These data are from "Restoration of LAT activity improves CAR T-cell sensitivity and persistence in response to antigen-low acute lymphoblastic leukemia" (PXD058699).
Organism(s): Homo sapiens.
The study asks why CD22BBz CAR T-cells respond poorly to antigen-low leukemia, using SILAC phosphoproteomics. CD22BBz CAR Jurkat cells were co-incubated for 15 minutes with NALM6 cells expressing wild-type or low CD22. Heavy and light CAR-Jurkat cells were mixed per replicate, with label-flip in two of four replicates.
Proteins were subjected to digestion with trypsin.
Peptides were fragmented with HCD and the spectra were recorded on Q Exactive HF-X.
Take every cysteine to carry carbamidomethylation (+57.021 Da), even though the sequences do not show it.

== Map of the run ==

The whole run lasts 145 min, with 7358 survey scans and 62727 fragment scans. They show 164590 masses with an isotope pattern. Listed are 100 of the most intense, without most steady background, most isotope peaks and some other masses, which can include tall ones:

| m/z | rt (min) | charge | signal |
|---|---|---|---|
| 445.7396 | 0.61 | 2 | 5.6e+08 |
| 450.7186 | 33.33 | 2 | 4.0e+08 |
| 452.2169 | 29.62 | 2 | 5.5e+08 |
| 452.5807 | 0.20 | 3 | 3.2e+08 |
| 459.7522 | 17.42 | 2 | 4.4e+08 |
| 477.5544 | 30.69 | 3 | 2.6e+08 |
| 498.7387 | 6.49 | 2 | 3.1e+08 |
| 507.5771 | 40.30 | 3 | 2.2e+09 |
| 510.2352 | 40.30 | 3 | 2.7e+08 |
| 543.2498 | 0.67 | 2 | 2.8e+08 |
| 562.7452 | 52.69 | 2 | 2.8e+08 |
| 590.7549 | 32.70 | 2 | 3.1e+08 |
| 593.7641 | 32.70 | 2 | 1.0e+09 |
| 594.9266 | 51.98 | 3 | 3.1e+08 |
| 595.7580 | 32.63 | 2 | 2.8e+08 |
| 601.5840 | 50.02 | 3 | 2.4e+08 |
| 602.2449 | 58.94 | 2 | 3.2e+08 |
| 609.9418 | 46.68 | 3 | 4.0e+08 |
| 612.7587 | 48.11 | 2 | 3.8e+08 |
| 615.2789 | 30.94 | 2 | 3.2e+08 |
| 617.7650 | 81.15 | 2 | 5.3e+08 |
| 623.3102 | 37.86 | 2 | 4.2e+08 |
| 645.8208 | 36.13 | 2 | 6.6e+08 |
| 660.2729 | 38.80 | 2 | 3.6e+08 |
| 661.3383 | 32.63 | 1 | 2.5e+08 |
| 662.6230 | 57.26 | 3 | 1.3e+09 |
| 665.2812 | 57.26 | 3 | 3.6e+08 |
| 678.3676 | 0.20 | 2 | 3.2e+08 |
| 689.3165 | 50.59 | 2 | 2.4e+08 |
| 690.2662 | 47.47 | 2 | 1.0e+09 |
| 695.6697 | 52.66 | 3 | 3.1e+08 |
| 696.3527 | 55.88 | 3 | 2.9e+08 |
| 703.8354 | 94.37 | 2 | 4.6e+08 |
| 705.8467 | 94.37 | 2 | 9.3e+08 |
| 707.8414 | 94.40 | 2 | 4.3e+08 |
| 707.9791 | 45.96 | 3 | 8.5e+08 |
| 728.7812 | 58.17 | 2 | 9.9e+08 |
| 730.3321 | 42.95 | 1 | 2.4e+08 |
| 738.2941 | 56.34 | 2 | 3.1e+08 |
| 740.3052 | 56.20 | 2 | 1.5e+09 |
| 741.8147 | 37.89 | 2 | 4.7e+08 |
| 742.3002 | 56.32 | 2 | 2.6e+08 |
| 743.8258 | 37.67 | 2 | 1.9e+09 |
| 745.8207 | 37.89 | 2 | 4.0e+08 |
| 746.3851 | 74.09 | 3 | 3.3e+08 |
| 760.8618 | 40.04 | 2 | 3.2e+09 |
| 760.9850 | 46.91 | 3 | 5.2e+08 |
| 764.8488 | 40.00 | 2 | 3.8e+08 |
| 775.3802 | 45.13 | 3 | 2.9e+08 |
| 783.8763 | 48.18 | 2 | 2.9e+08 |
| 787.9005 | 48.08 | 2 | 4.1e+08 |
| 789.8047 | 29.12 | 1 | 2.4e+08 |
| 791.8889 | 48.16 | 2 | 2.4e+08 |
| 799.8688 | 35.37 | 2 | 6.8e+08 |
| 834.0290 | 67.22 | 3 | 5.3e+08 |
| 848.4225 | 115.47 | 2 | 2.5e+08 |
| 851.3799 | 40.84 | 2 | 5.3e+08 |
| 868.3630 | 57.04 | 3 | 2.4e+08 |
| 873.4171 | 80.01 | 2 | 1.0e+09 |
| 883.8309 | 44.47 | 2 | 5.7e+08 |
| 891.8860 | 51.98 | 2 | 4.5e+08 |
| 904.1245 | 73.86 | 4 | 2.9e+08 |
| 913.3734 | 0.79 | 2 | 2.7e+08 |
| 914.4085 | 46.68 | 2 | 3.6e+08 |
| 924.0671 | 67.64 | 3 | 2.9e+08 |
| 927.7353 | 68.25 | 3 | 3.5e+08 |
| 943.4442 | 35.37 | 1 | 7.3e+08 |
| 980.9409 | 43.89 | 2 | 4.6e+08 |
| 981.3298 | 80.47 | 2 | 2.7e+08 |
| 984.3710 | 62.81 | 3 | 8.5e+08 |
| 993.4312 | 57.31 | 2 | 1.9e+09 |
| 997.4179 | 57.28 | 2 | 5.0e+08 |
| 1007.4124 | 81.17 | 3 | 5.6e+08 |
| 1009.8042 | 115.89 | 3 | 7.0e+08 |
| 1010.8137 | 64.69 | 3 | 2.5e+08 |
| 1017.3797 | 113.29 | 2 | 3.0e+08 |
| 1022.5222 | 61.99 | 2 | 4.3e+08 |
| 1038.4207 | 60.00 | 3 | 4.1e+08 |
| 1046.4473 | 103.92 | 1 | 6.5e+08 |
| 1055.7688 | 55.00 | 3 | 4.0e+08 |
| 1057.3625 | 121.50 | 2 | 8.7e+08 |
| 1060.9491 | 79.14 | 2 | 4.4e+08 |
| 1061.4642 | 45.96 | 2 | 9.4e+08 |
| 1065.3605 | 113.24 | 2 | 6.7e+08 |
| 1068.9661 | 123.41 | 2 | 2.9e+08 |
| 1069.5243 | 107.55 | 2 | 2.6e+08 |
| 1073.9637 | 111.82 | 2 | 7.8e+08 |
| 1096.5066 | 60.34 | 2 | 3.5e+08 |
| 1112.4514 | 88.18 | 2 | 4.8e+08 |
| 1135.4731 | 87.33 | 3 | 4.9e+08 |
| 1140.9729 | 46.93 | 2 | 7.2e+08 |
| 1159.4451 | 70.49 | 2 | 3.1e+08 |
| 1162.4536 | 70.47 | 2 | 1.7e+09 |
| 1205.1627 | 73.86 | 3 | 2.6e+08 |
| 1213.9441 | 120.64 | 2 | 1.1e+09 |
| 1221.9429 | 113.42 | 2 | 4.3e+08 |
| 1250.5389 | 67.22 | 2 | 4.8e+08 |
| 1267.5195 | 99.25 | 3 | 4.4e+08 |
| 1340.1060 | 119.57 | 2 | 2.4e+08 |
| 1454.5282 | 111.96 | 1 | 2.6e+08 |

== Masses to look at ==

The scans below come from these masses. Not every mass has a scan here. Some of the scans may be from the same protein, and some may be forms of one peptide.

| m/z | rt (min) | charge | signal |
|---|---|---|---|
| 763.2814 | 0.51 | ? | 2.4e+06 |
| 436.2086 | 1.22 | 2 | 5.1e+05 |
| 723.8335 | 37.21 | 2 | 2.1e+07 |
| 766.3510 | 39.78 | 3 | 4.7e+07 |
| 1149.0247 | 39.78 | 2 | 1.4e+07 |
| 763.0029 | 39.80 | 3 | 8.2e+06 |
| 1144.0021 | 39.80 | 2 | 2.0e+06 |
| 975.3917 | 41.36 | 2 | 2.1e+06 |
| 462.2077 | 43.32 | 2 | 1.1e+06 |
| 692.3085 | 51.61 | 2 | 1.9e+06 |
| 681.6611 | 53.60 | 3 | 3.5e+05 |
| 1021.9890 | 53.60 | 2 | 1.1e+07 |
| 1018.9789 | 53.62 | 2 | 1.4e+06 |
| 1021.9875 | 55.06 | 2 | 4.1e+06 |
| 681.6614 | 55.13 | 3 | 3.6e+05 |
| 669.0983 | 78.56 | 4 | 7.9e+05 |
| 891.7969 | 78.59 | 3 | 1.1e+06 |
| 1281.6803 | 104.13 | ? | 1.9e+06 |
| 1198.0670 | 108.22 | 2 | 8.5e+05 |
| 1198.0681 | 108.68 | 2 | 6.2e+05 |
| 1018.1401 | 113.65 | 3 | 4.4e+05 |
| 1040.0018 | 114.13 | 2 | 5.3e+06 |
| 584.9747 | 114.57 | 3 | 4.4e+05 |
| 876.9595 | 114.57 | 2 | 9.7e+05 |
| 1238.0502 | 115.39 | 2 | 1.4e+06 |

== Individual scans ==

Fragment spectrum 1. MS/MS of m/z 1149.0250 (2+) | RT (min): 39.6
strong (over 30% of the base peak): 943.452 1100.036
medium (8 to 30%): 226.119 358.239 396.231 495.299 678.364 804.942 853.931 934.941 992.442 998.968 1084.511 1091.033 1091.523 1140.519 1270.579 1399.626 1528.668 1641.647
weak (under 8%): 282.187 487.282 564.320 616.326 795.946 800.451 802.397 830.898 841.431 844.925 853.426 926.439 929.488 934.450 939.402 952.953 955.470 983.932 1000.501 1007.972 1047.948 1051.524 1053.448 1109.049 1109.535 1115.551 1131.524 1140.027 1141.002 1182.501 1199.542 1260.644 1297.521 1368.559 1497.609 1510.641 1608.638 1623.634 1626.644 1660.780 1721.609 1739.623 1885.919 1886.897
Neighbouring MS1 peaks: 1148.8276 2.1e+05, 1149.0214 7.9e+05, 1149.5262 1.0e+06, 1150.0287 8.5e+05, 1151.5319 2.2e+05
Ranking:
1) AIEPQK[+4.0251]EEADENYNS[+79.9663]VNTR[+6.0201] - very high, 99%
Protein: Syntaxin-4 (STX4, Q12846)
Interpreted peaks:
226.119	internal-PQ
282.187	y2
358.239	internal-PQK[+4.0251]
396.231	y3
487.282	internal-EPQK[+4.0251]
495.299	y4
564.320	y5-98
616.326	internal-PQK[+4.0251]EE
678.364	y6-98
800.451	b7
830.898	y14-98^2
841.431	y7-98
929.488	b8
939.402	y7
943.452	y16-98^2
955.470	y8-98
983.932	y16-17^2
992.442	y16^2
1007.972	y17-98^2
1047.948	y17-18^2
1053.448	y8
1084.511	y9-98
1100.036	precursor-98^2
1115.551	b10
1140.027	precursor-18^2
1140.519	precursor-17^2
1182.501	y9
1199.542	y10-98
1270.579	y11-98
1297.521	y10
1368.559	y11
1399.626	y12-98
1497.609	y12
1528.668	y13-98
1608.638	y13-18
1626.644	y13
1660.780	y14-98
1885.919	y16-98

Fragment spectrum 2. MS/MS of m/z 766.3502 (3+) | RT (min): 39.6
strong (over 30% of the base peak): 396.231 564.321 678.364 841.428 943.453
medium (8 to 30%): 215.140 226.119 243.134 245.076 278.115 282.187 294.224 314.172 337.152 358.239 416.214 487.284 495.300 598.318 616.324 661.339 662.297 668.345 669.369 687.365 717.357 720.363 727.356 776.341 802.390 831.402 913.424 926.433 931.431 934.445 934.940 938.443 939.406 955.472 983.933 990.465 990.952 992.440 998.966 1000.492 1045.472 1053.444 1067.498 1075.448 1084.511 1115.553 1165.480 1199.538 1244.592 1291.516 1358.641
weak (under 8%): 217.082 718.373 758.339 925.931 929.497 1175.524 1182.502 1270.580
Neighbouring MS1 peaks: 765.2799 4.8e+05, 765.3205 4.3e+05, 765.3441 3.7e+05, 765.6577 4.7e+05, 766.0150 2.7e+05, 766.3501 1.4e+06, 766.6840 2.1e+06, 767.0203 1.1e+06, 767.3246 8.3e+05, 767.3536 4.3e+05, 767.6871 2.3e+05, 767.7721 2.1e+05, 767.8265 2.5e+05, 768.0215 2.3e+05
The same neutral mass as scan 1, in a different charge state and at about the same time. Shared peaks include that scan's b10, y2, y3, y4, y7, y8, y9 and y16^2.
Ranking:
1) AIEPQK[+4.0251]EEADENYNS[+79.9663]VNTR[+6.0201] - very high, 99%
Protein: Syntaxin-4 (STX4, Q12846)
Interpreted peaks:
215.140	internal-IE-28
217.082	internal-DE-28
226.119	internal-PQ
243.134	internal-IE
245.076	internal-DE
278.115	internal-NY
282.187	y2
314.172	b3
358.239	internal-PQK[+4.0251]
396.231	y3
487.284	internal-EPQK[+4.0251]
495.300	y4
564.321	y5-98
616.324	internal-PQK[+4.0251]EE
662.297	y5
678.364	y6-98
687.365	internal-PQK[+4.0251]EEA
776.341	y6
841.428	y7-98
929.497	b8
939.406	y7
943.453	y16-98^2
955.472	y8-98
983.933	y16-17^2
992.440	y16^2
1053.444	y8
1084.511	y9-98
1115.553	b10
1182.502	y9
1199.538	y10-98
1244.592	b11
1270.580	y11-98
1358.641	b12

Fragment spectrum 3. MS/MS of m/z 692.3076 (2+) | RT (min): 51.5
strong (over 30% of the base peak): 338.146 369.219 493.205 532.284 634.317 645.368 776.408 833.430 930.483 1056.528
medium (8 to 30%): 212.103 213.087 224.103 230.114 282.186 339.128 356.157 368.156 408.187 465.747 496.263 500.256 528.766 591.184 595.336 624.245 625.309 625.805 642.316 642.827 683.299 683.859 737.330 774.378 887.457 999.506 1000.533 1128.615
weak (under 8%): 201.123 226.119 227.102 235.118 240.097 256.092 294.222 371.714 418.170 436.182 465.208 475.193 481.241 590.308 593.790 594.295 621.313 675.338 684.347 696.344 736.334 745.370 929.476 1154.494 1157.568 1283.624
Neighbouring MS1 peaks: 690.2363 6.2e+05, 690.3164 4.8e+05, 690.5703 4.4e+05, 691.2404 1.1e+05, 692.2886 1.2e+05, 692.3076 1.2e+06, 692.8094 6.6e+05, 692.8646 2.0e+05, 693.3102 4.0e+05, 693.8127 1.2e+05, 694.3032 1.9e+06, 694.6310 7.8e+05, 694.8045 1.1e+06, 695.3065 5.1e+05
Ranking:
1) QTGS[+79.9663]PGMIYSTR[+6.0201] - very high, 99%
Protein: Voltage-gated potassium channel subunit beta-2 (KCNAB2, Q13303)
Interpreted peaks:
212.103	b2-18
213.087	b2-17
230.114	b2
282.186	y2
356.157	b4-98
369.219	y3
465.747	y8^2
500.256	y9-98^2
528.766	y10-98^2
532.284	y4
591.184	b6-17
645.368	y5
683.299	precursor-18^2
776.408	y6
833.430	y7
930.483	y8
999.506	y9-98
1056.528	y10-98
1154.494	y10
1157.568	y11-98

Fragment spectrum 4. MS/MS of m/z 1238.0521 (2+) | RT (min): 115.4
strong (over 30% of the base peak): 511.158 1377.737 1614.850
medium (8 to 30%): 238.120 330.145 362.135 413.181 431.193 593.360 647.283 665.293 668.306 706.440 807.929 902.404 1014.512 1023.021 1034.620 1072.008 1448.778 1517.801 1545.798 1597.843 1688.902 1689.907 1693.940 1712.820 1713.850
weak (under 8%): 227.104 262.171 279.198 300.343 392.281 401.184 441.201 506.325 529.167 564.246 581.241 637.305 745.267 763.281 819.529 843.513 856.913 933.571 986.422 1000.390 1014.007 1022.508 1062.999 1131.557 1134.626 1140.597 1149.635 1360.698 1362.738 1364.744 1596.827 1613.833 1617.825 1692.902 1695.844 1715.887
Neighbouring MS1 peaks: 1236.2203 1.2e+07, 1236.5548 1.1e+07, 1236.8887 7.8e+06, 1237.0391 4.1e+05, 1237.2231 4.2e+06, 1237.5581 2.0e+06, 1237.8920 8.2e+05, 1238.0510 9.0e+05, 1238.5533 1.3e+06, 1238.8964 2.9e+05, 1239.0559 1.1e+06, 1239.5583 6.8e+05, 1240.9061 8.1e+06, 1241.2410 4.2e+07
Ranking:
1) YAPS[+79.9663]YTPS[+79.9663]APMDTNLLSNIQK[+4.0251] - high, 95%
Protein: Vacuolar protein sorting-associated protein 51 homolog (VPS51, Q9UID3)
Interpreted peaks:
262.171	y2-17
279.198	y2
392.281	y3
401.184	b4-98
506.325	y4
529.167	internal-PS[+79.9663]YT
564.246	b5-98
593.360	y5
665.293	b6-98
706.440	y6
745.267	b6-18
763.281	b6
807.929	y15-98^2
819.529	y7
856.913	y15^2
933.571	y8
1000.390	b9-98
1034.620	y9
1072.008	y19-98^2
1149.635	y10
1360.698	y12-17
1377.737	y12
1448.778	y13
1517.801	y14-98
1614.850	y15-98
1712.820	y15
1715.887	y16-98

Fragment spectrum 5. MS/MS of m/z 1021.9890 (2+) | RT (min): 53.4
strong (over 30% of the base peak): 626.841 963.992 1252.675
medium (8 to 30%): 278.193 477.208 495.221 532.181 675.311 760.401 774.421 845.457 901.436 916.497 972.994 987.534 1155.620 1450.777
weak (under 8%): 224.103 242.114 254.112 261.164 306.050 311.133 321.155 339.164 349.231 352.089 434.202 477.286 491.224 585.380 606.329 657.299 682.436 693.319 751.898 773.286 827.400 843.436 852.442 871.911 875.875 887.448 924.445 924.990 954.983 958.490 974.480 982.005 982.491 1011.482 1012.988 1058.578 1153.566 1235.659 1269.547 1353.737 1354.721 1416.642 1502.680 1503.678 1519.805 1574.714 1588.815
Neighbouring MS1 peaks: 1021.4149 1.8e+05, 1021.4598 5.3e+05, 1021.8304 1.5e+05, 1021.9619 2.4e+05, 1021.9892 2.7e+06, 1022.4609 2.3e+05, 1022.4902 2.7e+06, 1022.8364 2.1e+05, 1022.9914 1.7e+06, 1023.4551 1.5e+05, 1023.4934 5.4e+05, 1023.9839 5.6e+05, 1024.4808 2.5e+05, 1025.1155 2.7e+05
Ranking:
1) GPSPSS[+79.9663]PTPPAAAAPAEQAPR[+6.0201] - high, 95%
Protein: Glucocorticoid-induced transcript 1 protein (GLCCI1, Q86VQ1)
Interpreted peaks:
224.103	b3-18
242.114	b3
261.164	y2-17
278.193	y2
321.155	b4-18
339.164	b4
349.231	y3
352.089	internal-PSS[+79.9663]
477.286	y4
495.221	b6-98
606.329	y5
626.841	y13^2
693.319	b8-98
760.401	y16-98^2
773.286	b8-18
774.421	y7
845.457	y8
852.442	y18-98^2
901.436	y18^2
916.497	y9
972.994	precursor-98^2
987.534	y10
1012.988	precursor-18^2
1058.578	y11
1155.620	y12
1235.659	y13-17
1252.675	y13
1269.547	b14
1353.737	y14
1450.777	y15
1519.805	y16-98

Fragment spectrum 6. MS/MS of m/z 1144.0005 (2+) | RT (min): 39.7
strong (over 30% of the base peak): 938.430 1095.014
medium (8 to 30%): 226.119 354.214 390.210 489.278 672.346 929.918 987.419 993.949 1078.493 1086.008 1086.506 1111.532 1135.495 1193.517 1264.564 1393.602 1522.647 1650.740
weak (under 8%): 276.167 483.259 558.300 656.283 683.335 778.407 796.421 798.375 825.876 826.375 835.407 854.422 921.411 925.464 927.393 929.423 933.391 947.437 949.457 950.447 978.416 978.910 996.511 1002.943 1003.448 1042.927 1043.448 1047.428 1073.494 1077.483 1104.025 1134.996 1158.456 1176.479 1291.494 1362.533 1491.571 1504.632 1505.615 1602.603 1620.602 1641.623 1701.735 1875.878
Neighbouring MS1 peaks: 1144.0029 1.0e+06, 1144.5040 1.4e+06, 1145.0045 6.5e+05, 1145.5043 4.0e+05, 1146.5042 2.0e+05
Ranking:
1) AIEPQKEEADENYNS[+79.9663]VNTR - very high, 99%
Protein: Syntaxin-4 (STX4, Q12846)
Interpreted peaks:
226.119	internal-PQ
276.167	y2
354.214	internal-PQK
390.210	y3
483.259	internal-EPQK
489.278	y4
558.300	y5-98
656.283	y5
672.346	y6-98
683.335	internal-PQKEEA
778.407	b7-18
796.421	b7
825.876	y14-98^2
826.375	y14-98^2 iso1
835.407	y7-98
925.464	b8
933.391	y7
938.430	y16-98^2
949.457	y8-98
978.416	y16-18^2
978.910	y16-17^2
987.419	y16^2
996.511	b9
1002.943	y17-98^2
1003.448	y17-98^2 iso1
1042.927	y17-18^2
1047.428	y8
1078.493	y9-98
1095.014	precursor-98^2
1111.532	b10
1134.996	precursor-18^2
1135.495	precursor-17^2
1158.456	y9-18
1176.479	y9
1193.517	y10-98
1264.564	y11-98
1291.494	y10
1362.533	y11
1393.602	y12-98
1491.571	y12
1522.647	y13-98
1602.603	y13-18
1620.602	y13
1650.740	y14-98

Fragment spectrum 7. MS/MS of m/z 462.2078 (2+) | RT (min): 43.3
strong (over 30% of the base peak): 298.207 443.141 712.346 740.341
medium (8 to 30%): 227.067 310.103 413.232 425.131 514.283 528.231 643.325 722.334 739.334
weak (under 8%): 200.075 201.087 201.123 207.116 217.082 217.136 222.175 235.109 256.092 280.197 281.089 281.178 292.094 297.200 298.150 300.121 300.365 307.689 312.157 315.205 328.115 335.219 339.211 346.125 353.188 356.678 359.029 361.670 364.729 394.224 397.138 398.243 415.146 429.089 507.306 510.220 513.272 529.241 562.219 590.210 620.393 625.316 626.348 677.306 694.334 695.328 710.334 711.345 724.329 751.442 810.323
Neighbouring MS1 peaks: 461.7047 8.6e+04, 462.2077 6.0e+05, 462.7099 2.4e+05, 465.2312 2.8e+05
Ranking:
1) LS[+79.9663]ETDFK[+4.0251] - very high, 99%
Protein: Pre-mRNA-splicing regulator WTAP (WTAP, Q15007)
Interpreted peaks:
280.197	y2-18
281.089	b2
281.178	y2-17
298.207	y2
312.157	b3-98
328.115	internal-ETD-18
346.125	internal-ETD
356.678	y6-98^2
413.232	y3
514.283	y4
528.231	b5-98
625.316	y5-18
643.325	y5
712.346	y6-98
810.323	y6

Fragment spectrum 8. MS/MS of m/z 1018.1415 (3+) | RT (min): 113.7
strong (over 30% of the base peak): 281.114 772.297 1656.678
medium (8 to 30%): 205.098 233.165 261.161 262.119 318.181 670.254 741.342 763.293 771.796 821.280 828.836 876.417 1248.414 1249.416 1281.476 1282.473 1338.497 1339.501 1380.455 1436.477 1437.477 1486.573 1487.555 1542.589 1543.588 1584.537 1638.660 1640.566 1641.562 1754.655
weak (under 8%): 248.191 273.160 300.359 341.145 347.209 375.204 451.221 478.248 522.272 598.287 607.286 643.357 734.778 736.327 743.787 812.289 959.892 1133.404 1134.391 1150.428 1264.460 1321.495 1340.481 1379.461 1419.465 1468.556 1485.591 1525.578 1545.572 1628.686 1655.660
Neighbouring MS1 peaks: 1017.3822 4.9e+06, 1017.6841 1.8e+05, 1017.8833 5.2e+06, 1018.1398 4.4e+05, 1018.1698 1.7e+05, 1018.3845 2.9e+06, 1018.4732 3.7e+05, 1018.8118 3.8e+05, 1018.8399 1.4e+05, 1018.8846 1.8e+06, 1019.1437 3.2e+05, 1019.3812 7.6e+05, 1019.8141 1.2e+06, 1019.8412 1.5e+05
Ranking:
1) IDVPQDLEDDLTATPLS[+79.9663]HATVPQS[+79.9663]PAR[+6.0201] - very low, 20%
2) IDVPQDLEDDLTATPLSHAT[+79.9663]VPQS[+79.9663]PAR[+6.0201] - very low, 20%
3) IDVPQDLEDDLTAT[+79.9663]PLSHATVPQS[+79.9663]PAR[+6.0201] - very low, 10%
Protein: SNF-related serine/threonine-protein kinase (SNRK, Q9NRH2), if the peptide is right
Interpreted peaks under the best match:
643.357	y6-98
741.342	y6

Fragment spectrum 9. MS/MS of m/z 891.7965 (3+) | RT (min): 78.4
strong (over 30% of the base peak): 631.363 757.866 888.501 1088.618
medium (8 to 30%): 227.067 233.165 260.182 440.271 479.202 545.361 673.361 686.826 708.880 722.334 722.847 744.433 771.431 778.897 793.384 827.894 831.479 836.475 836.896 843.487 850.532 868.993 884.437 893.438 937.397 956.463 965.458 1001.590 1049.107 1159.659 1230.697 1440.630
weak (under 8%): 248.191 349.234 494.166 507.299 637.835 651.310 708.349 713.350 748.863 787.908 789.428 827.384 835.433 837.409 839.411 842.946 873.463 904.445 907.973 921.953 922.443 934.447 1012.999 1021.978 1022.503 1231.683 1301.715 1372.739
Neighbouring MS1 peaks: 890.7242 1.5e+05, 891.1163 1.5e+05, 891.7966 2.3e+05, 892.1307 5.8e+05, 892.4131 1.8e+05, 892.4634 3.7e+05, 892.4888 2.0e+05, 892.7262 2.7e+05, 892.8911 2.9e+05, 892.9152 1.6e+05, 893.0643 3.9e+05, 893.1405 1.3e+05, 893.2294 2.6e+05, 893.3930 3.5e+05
Ranking:
1) GSQHS[+79.9663]PTR[+6.0201]PPVAAAAASLGSLPGPGAAR[+6.0201] - moderate, 75%
2) GS[+79.9663]QHSPTR[+6.0201]PPVAAAAASLGSLPGPGAAR[+6.0201] - very low, 10%
Protein: Glucocorticoid-induced transcript 1 protein (GLCCI1, Q86VQ1)
Interpreted peaks under the best match:
260.182	internal-R[+6.0201]P
479.202	b5-98
631.363	y7
637.835	b13-98^2
651.310	b12^2
673.361	b14-98^2
686.826	b13^2
708.880	b15-98^2
713.350	b14-18^2
722.334	b14^2
748.863	b15-18^2
757.866	b15^2
787.908	b17-98^2
793.384	b16^2
827.894	b17-18^2
831.479	y9
836.896	b17^2
839.411	b8-98
868.993	y20^2
884.437	b18-18^2
888.501	y10
893.438	b18^2
921.953	b19^2
937.397	b8
956.463	b20-18^2
965.458	b20^2
1001.590	y11
1012.999	b21-18^2
1049.107	y23^2
1088.618	y12
1159.659	y13
1230.697	y14
1301.715	y15

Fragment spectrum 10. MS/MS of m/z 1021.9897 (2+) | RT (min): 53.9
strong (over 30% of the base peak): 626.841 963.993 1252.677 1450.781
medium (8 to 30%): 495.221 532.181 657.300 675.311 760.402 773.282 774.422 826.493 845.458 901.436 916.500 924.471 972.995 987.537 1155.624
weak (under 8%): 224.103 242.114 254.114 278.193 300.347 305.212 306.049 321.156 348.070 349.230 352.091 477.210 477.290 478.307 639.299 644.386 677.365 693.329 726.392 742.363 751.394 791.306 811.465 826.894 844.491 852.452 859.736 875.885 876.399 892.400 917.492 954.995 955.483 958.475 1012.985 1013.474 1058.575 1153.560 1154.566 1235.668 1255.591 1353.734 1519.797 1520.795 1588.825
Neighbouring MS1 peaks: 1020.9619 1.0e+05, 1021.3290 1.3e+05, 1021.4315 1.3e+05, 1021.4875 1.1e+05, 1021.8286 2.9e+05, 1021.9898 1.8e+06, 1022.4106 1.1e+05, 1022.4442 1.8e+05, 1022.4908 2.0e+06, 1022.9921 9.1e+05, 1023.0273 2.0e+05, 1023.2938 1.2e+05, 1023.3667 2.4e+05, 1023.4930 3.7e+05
The same precursor as scan 5 and at about the same time. Recurring here: scan 5's y10, y11, y12, y13, y13^2, y14, y15 and y18^2.
Ranking:
1) GPSPSS[+79.9663]PTPPAAAAPAEQAPR[+6.0201] - high, 95%
Protein: Glucocorticoid-induced transcript 1 protein (GLCCI1, Q86VQ1)
Interpreted peaks:
224.103	b3-18
242.114	b3
278.193	y2
321.156	b4-18
349.230	y3
352.091	internal-PSS[+79.9663]
477.290	y4
495.221	b6-98
626.841	y13^2
677.365	y6
693.329	b8-98
760.402	y16-98^2
773.282	b8-18
774.422	y7
791.306	b8
845.458	y8
852.452	y18-98^2
901.436	y18^2
916.500	y9
958.475	b11-98
972.995	precursor-98^2
987.537	y10
1012.985	precursor-18^2
1013.474	precursor-17^2
1058.575	y11
1155.624	y12
1235.668	y13-17
1252.677	y13
1353.734	y14
1450.781	y15
1519.797	y16-98
1520.795	y16-98 iso1

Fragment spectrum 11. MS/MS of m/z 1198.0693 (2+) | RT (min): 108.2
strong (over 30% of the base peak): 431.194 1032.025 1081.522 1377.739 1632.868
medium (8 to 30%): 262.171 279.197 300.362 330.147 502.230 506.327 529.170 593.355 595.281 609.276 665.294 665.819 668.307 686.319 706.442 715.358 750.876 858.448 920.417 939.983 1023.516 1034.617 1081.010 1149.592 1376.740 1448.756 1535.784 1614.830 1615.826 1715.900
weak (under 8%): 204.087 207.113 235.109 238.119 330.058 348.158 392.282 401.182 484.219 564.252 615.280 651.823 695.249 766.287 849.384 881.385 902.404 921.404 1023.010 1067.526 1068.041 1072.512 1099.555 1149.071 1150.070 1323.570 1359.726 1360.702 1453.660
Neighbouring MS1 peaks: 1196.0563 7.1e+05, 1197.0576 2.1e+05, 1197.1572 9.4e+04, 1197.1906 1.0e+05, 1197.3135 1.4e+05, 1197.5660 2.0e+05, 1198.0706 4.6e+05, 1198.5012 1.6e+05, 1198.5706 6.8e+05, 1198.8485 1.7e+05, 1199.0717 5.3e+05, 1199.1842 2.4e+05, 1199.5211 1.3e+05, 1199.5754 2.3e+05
Relative to scan 4, this peptide measures about 79.97 Da lighter. Recurring here: scan 4's y2, y3, y4, y5, y6, y9, y12 and y13. Shifted by that mass: that scan's y15 to 1632.868.
Ranking:
1) YAPSYT[+79.9663]PSAPMDTNLLSNIQK[+4.0251] - high, 95%
Protein: Vacuolar protein sorting-associated protein 51 homolog (VPS51, Q9UID3)
Interpreted peaks:
207.113	a2
235.109	b2
262.171	y2-17
279.197	y2
330.147	internal-PSY-18
348.158	internal-PSY
392.282	y3
401.182	b4-18
506.327	y4
529.170	internal-PSYT[+79.9663]
564.252	b5-18
593.355	y5
665.294	b6-98
706.442	y6
849.384	b8-98
858.448	y16-98^2
920.417	b9-98
939.983	y17-98^2
1032.025	y19-98^2
1034.617	y9
1072.512	y19-17^2
1081.010	y19^2
1149.071	precursor-98^2
1359.726	y12-18
1360.702	y12-17
1377.739	y12
1448.756	y13
1614.830	y15-18
1615.826	y15-17
1632.868	y15
1715.900	y16-98

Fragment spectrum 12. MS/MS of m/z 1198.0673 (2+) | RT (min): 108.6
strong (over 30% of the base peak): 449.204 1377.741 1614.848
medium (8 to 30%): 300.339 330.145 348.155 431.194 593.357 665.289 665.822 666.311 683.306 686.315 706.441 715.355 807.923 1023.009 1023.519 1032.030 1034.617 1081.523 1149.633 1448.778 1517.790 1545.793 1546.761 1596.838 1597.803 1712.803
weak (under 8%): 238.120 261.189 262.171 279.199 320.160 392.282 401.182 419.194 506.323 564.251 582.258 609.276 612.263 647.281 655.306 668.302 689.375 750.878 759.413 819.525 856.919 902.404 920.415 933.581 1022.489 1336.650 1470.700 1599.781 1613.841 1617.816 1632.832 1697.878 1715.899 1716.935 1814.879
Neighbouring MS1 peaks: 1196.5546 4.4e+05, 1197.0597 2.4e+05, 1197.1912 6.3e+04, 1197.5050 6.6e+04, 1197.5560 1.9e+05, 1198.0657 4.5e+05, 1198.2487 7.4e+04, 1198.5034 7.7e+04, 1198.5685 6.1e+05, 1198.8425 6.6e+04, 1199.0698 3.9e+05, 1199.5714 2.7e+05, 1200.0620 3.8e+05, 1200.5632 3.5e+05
The same precursor as scan 11 and at about the same time. A modification may sit on another residue here, which would move the fragments between the two sites. The peaks in common include that scan's y2, y3, y4, y5, y6, y9, y12 and y13.
Ranking:
1) YAPSYTPS[+79.9663]APMDTNLLSNIQK[+4.0251] - very high, 99%
Protein: Vacuolar protein sorting-associated protein 51 homolog (VPS51, Q9UID3)
Interpreted peaks:
261.189	y2-18
262.171	y2-17
279.199	y2
330.145	internal-PSY-18
348.155	internal-PSY
392.282	y3
401.182	b4-18
419.194	b4
449.204	internal-PSYT
506.323	y4
564.251	b5-18
582.258	b5
593.357	y5
655.306	a6
665.289	b6-18
683.306	b6
689.375	y12^2
706.441	y6
807.923	y15-98^2
819.525	y7
856.919	y15^2
920.415	b9-98
1032.030	y19-98^2
1034.617	y9
1377.741	y12
1448.778	y13
1517.790	y14-98
1614.848	y15-98
1715.899	y16-98

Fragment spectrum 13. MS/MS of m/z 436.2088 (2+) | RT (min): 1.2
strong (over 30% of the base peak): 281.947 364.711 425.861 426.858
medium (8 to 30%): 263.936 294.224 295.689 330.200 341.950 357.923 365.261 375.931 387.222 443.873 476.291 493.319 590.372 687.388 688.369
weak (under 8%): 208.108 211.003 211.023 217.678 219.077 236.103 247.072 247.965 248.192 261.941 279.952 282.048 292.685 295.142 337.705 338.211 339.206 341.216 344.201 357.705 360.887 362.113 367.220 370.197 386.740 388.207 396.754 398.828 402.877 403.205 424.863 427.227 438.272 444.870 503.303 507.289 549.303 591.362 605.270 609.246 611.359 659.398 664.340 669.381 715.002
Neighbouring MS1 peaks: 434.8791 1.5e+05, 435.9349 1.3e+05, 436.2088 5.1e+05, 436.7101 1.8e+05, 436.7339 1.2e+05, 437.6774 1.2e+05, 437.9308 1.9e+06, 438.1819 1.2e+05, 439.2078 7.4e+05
Ranking:
1) NS[+79.9663]PQALR[+6.0201] - high, 90%
Protein: Serine/threonine-protein kinase TAO1 (TAOK1, Q7L7X3)
Interpreted peaks:
282.048	b2
294.224	y2
295.689	y5^2
330.200	y6-98^2
365.261	y3
387.222	precursor-98^2
476.291	y4-17
493.319	y4
590.372	y5
659.398	y6-98

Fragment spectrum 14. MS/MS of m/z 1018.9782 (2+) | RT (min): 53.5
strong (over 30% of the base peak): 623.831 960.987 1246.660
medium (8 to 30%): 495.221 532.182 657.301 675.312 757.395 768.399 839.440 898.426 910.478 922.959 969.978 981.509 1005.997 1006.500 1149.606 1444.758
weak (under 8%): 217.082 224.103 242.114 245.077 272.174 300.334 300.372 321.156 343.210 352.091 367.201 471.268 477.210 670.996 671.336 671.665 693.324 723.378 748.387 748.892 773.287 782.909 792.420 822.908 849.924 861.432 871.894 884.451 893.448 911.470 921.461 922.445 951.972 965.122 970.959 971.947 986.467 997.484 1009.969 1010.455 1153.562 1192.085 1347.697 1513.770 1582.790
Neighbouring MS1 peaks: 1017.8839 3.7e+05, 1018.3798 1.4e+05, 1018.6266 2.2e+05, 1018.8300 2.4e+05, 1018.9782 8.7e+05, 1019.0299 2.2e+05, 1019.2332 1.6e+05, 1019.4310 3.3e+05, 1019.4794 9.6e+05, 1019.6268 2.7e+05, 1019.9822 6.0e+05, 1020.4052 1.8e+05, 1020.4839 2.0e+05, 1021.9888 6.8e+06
Relative to scan 5, this peptide measures about 6.02 Da lighter. The peaks in common include that scan's b3. Moved by the same mass: scan 5's y2 to 272.174, y3 to 343.210, y4 to 471.268, y7 to 768.399, y8 to 839.440.
Ranking:
1) GPSPSS[+79.9663]PTPPAAAAPAEQAPR - very high, 98%
Protein: Glucocorticoid-induced transcript 1 protein (GLCCI1, Q86VQ1)
Interpreted peaks:
224.103	b3-18
242.114	b3
272.174	y2
321.156	b4-18
343.210	y3
352.091	internal-PSS[+79.9663]
367.201	internal-TPPA
471.268	y4
495.221	b6-98
623.831	y13^2
693.324	b8-98
757.395	y16-98^2
768.399	y7
773.287	b8-18
839.440	y8
893.448	y9-17
898.426	y18^2
910.478	y9
969.978	precursor-98^2
981.509	y10
1009.969	precursor-18^2
1010.455	precursor-17^2
1149.606	y12
1246.660	y13
1347.697	y14
1444.758	y15
1513.770	y16-98

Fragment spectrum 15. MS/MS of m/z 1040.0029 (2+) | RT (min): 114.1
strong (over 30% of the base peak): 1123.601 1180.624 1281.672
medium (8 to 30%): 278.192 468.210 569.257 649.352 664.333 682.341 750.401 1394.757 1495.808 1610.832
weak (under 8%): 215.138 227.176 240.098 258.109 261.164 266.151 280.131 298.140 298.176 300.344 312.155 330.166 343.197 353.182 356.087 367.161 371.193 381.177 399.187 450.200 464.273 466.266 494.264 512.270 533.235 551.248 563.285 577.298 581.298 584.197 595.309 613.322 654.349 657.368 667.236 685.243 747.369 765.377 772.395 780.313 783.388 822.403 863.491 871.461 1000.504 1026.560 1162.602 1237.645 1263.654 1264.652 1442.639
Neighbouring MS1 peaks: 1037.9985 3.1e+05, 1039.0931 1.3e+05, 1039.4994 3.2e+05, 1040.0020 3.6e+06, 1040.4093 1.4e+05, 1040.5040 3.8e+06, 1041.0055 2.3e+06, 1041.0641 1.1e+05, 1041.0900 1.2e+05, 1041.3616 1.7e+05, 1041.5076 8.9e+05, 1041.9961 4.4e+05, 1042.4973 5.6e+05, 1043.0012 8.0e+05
Ranking:
1) TSS[+79.9663]LDTITGPYLTGQWPR[+6.0201] - low, 50%
2) TS[+79.9663]SLDTITGPYLTGQWPR[+6.0201] - low, 40%
3) T[+79.9663]SSLDTITGPYLTGQWPR[+6.0201] - very low, 10%
Protein: Glucocorticoid-induced transcript 1 protein (GLCCI1, Q86VQ1)
Interpreted peaks under the best match:
215.138	internal-TI
258.109	b3-98
261.164	y2-17
278.192	y2
312.155	internal-LDT-18
330.166	internal-LDT
356.087	b3
371.193	b4-98
464.273	y3
584.197	b5
649.352	y5
667.236	b6-18
685.243	b6
750.401	y6
780.313	b7-18
863.491	y7
1123.601	y9
1162.602	y10-18
1180.624	y10
1263.654	y11-18
1264.652	y11-17
1281.672	y11
1394.757	y12
1495.808	y13
1610.832	y14

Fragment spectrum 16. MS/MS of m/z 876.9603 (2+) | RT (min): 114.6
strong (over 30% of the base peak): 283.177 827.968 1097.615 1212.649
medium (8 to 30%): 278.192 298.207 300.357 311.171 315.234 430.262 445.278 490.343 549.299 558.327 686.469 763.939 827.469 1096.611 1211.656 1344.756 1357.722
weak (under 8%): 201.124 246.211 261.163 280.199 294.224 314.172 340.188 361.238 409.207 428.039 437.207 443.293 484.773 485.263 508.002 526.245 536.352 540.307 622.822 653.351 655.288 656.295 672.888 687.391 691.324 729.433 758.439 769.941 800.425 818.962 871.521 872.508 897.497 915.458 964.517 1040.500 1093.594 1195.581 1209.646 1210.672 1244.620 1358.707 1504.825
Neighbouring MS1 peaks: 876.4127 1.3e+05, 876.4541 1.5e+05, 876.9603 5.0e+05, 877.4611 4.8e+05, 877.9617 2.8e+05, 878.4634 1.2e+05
Ranking:
1) AGS[+79.9663]LK[+4.0251]DPEIAELFFK[+4.0251] - very high, 99%
Protein: Serine/threonine-protein kinase TAO1 (TAOK1, Q7L7X3)
Interpreted peaks:
246.211	internal-LK[+4.0251]
298.207	y2
311.171	b4-98
314.172	internal-EIA
340.188	internal-PEI
361.238	internal-LK[+4.0251]D
443.293	b5-98
445.278	y3
484.773	b10-98^2
540.307	y9-18^2
549.299	b11-98^2
558.327	b6-98
653.351	internal-PEIAEL
656.295	b6
672.888	y11^2
687.391	y5
729.433	y12^2
758.439	y6
763.939	y13-98^2
827.968	precursor-98^2
871.521	y7
897.497	b9-98
1097.615	y9
1210.672	b12-98
1212.649	y10
1344.756	y11
1357.722	b13-98

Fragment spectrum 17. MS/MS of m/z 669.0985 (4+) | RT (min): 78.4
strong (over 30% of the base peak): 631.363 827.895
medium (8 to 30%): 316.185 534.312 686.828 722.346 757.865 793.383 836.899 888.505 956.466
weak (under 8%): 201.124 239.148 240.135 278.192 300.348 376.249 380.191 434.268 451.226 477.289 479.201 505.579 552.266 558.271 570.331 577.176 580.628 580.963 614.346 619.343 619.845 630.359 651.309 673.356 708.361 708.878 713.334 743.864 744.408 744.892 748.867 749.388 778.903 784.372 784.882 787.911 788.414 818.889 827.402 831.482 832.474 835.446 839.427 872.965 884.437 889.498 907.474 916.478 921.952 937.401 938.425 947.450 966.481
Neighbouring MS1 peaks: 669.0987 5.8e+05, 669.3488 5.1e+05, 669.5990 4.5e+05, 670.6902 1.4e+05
Ranking:
1) GSQHS[+79.9663]PTR[+6.0201]PPVAAAAASLGSLPGPGAAR[+6.0201] - moderate, 80%
2) GS[+79.9663]QHSPTR[+6.0201]PPVAAAAASLGSLPGPGAAR[+6.0201] - very low, 20%
Protein: Glucocorticoid-induced transcript 1 protein (GLCCI1, Q86VQ1)
Interpreted peaks under the best match:
201.124	internal-SL
239.148	y5^2
316.185	y7^2
380.191	internal-PGPGA
477.289	y5
479.201	b5-98
505.579	b15^3
534.312	y6
558.271	b17^3
577.176	b5
631.363	y7
651.309	b12^2
673.356	b14-98^2
686.828	b13^2
708.878	b15-98^2
713.334	b14-18^2
722.346	b14^2
748.867	b15-18^2
757.865	b15^2
784.372	b16-18^2
787.911	b17-98^2
788.414	b17-98^2 iso1
793.383	b16^2
827.895	b17-18^2
831.482	y9
836.899	b17^2
839.427	b8-98
872.965	b19-98^2
884.437	b18-18^2
888.505	y10
916.478	b20-98^2
921.952	b19^2
937.401	b8
956.466	b20-18^2

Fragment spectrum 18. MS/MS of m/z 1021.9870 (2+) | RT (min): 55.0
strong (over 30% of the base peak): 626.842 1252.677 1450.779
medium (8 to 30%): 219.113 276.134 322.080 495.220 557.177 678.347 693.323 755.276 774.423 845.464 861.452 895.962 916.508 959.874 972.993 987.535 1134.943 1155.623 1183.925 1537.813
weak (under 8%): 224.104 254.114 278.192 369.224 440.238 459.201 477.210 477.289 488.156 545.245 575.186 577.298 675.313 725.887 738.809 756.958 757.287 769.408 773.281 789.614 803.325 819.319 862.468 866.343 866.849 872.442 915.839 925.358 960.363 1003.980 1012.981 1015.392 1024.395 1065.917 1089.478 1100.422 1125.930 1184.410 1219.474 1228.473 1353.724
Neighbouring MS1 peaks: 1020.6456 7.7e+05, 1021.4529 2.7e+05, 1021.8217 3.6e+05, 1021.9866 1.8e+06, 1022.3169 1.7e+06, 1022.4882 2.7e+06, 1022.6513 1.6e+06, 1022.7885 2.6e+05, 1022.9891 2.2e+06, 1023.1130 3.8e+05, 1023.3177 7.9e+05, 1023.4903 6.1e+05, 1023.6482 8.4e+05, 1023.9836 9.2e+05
Same precursor as scan 5, but 2 min later. A modification may sit on another residue here, which would move the fragments between the two sites. Shared peaks include that scan's y7, y8, y10, y12, y13, y13^2, y14 and y15.
Ranking:
1) GPS[+79.9663]PSSPTPPAAAAPAEQAPR[+6.0201] - very high, 99%
Protein: Glucocorticoid-induced transcript 1 protein (GLCCI1, Q86VQ1)
Interpreted peaks:
224.104	b3-98
278.192	y2
322.080	b3
477.289	y4
488.156	b5-18
495.220	b6-98
575.186	b6-18
626.842	y13^2
693.323	b8-98
725.887	y15^2
769.408	y16^2
773.281	b8-18
774.423	y7
845.464	y8
861.452	y18^2
895.962	y19-98^2
972.993	precursor-98^2
987.535	y10
1012.981	precursor-18^2
1155.623	y12
1252.677	y13
1353.724	y14
1450.779	y15
1537.813	y16

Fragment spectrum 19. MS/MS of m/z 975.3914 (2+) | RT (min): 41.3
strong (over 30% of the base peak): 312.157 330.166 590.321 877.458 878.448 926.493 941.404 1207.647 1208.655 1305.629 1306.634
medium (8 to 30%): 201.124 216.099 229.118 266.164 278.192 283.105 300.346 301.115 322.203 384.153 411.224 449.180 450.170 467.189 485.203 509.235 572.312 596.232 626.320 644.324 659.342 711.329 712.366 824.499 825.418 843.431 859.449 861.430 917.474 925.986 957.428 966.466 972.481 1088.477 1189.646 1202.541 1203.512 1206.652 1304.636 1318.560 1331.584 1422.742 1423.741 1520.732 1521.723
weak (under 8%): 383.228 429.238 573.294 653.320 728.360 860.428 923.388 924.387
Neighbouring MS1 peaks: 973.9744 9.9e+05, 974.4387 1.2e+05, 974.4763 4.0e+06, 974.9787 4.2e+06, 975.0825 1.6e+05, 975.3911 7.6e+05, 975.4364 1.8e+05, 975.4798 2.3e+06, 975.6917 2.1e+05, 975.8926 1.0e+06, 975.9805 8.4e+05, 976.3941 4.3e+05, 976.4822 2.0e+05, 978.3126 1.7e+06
Ranking:
1) EGNTTEDDFPSS[+79.9663]PGNGNK[+4.0251] - high, 90%
Protein: Pre-mRNA-splicing regulator WTAP (WTAP, Q15007)
Interpreted peaks:
283.105	b3-18
301.115	b3
322.203	y3
384.153	b4-18
485.203	b5-18
573.294	y6-17
590.321	y6
659.342	y7-98
843.431	y9-98
923.388	y9-18
924.387	y9-17
941.404	y9
1088.477	y10
1203.512	y11

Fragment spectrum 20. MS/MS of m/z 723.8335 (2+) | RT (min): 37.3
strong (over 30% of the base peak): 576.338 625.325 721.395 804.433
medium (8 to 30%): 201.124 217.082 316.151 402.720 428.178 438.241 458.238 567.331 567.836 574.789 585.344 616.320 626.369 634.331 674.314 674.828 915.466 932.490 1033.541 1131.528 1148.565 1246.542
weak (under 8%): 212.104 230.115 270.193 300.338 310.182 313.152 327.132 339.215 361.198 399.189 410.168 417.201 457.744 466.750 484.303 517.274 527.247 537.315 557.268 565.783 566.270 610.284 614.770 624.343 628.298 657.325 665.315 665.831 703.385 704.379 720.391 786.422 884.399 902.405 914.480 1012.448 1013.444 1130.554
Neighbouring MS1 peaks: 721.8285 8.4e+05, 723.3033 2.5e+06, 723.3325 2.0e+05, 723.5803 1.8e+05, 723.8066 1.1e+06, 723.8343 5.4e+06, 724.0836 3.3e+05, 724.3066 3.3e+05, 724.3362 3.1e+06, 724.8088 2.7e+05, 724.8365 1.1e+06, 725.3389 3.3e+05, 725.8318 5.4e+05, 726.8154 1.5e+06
Ranking:
1) SIDTQT[+79.9663]PSVQER[+6.0201] - very high, 99%
Protein: Glucocorticoid-induced transcript 1 protein (GLCCI1, Q86VQ1)
Interpreted peaks:
201.124	b2
212.104	internal-TQ-18
217.082	internal-DT
230.115	internal-TQ
310.182	y2
316.151	b3
361.198	y6^2
399.189	b4-18
402.720	y7-98^2
417.201	b4
438.241	y3
466.750	y8-98^2
517.274	y9-98^2
527.247	b5-18
537.315	y4
566.270	y9^2
574.789	y10-98^2
614.770	y10-18^2
624.343	y5
628.298	b6-98
703.385	y6-18
704.379	y6-17
721.395	y6
804.433	y7-98
884.399	y7-18
902.405	y7
932.490	y8-98
1012.448	y8-18
1013.444	y8-17
1033.541	y9-98
1131.528	y9
1148.565	y10-98
1246.542	y10

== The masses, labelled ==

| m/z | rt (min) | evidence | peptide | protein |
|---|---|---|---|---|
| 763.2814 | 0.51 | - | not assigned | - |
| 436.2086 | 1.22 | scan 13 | NS[+79.9663]PQALR[+6.0201] | TAOK1 |
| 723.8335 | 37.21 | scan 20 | SIDTQT[+79.9663]PSVQER[+6.0201] | GLCCI1 |
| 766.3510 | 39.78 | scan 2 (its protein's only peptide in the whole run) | AIEPQK[+4.0251]EEADENYNS[+79.9663]VNTR[+6.0201] | STX4 (rests on one peptide) |
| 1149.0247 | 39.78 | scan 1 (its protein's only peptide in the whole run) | AIEPQK[+4.0251]EEADENYNS[+79.9663]VNTR[+6.0201] | STX4 (rests on one peptide) |
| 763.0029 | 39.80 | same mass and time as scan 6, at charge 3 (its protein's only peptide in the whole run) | AIEPQKEEADENYNS[+79.9663]VNTR | STX4 (rests on one peptide) |
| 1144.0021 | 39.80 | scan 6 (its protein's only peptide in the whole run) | AIEPQKEEADENYNS[+79.9663]VNTR | STX4 (rests on one peptide) |
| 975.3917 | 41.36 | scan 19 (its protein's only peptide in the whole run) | EGNTTEDDFPSS[+79.9663]PGNGNK[+4.0251] | WTAP (rests on one peptide) |
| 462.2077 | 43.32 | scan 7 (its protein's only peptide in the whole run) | LS[+79.9663]ETDFK[+4.0251] | WTAP (rests on one peptide) |
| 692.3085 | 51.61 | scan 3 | QTGS[+79.9663]PGMIYSTR[+6.0201] | KCNAB2 |
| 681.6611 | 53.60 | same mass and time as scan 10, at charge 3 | GPSPSS[+79.9663]PTPPAAAAPAEQAPR[+6.0201] | GLCCI1 |
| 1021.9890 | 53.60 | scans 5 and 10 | GPSPSS[+79.9663]PTPPAAAAPAEQAPR[+6.0201] | GLCCI1 |
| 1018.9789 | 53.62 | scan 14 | GPSPSS[+79.9663]PTPPAAAAPAEQAPR | GLCCI1 |
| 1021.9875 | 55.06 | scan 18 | GPS[+79.9663]PSSPTPPAAAAPAEQAPR[+6.0201] | GLCCI1 |
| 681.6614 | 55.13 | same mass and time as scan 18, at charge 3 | GPS[+79.9663]PSSPTPPAAAAPAEQAPR[+6.0201] | GLCCI1 |
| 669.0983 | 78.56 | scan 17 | GSQHS[+79.9663]PTR[+6.0201]PPVAAAAASLGSLPGPGAAR[+6.0201] (site uncertain) | GLCCI1 |
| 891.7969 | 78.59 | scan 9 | GSQHS[+79.9663]PTR[+6.0201]PPVAAAAASLGSLPGPGAAR[+6.0201] (site uncertain) | GLCCI1 |
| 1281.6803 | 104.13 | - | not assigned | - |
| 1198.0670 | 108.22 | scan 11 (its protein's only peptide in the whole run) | YAPSYT[+79.9663]PSAPMDTNLLSNIQK[+4.0251] | VPS51 (rests on one peptide) |
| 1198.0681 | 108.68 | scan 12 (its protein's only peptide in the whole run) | YAPSYTPS[+79.9663]APMDTNLLSNIQK[+4.0251] | VPS51 (rests on one peptide) |
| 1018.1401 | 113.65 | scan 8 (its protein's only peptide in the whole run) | IDVPQDLEDDLTATPLS[+79.9663]HATVPQS[+79.9663]PAR[+6.0201] (only a guess) | SNRK, if the peptide is right (rests on one peptide) |
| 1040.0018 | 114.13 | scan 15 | TSS[+79.9663]LDTITGPYLTGQWPR[+6.0201] (site uncertain) | GLCCI1 |
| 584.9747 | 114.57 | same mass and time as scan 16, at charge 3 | AGS[+79.9663]LK[+4.0251]DPEIAELFFK[+4.0251] | TAOK1 |
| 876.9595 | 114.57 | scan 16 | AGS[+79.9663]LK[+4.0251]DPEIAELFFK[+4.0251] | TAOK1 |
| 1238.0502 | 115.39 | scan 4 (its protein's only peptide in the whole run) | YAPS[+79.9663]YTPS[+79.9663]APMDTNLLSNIQK[+4.0251] | VPS51 (rests on one peptide) |

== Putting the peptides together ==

- Scans 5, 9, 10, 14, 15, 17, 18 and 20: 4 peptides of Glucocorticoid-induced transcript 1 protein (GLCCI1, Q86VQ1). These scans cover residues 75-123, 170-187 and 345-356 of its 547 residues.
- Scans 7 and 19: 2 peptides of Pre-mRNA-splicing regulator WTAP (WTAP, Q15007). These scans cover residues 13-19 and 295-312 of its 396 residues.
- Scans 13 and 16: 2 peptides of Serine/threonine-protein kinase TAO1 (TAOK1, Q7L7X3). These scans cover residues 7-21 and 964-970 of its 1001 residues.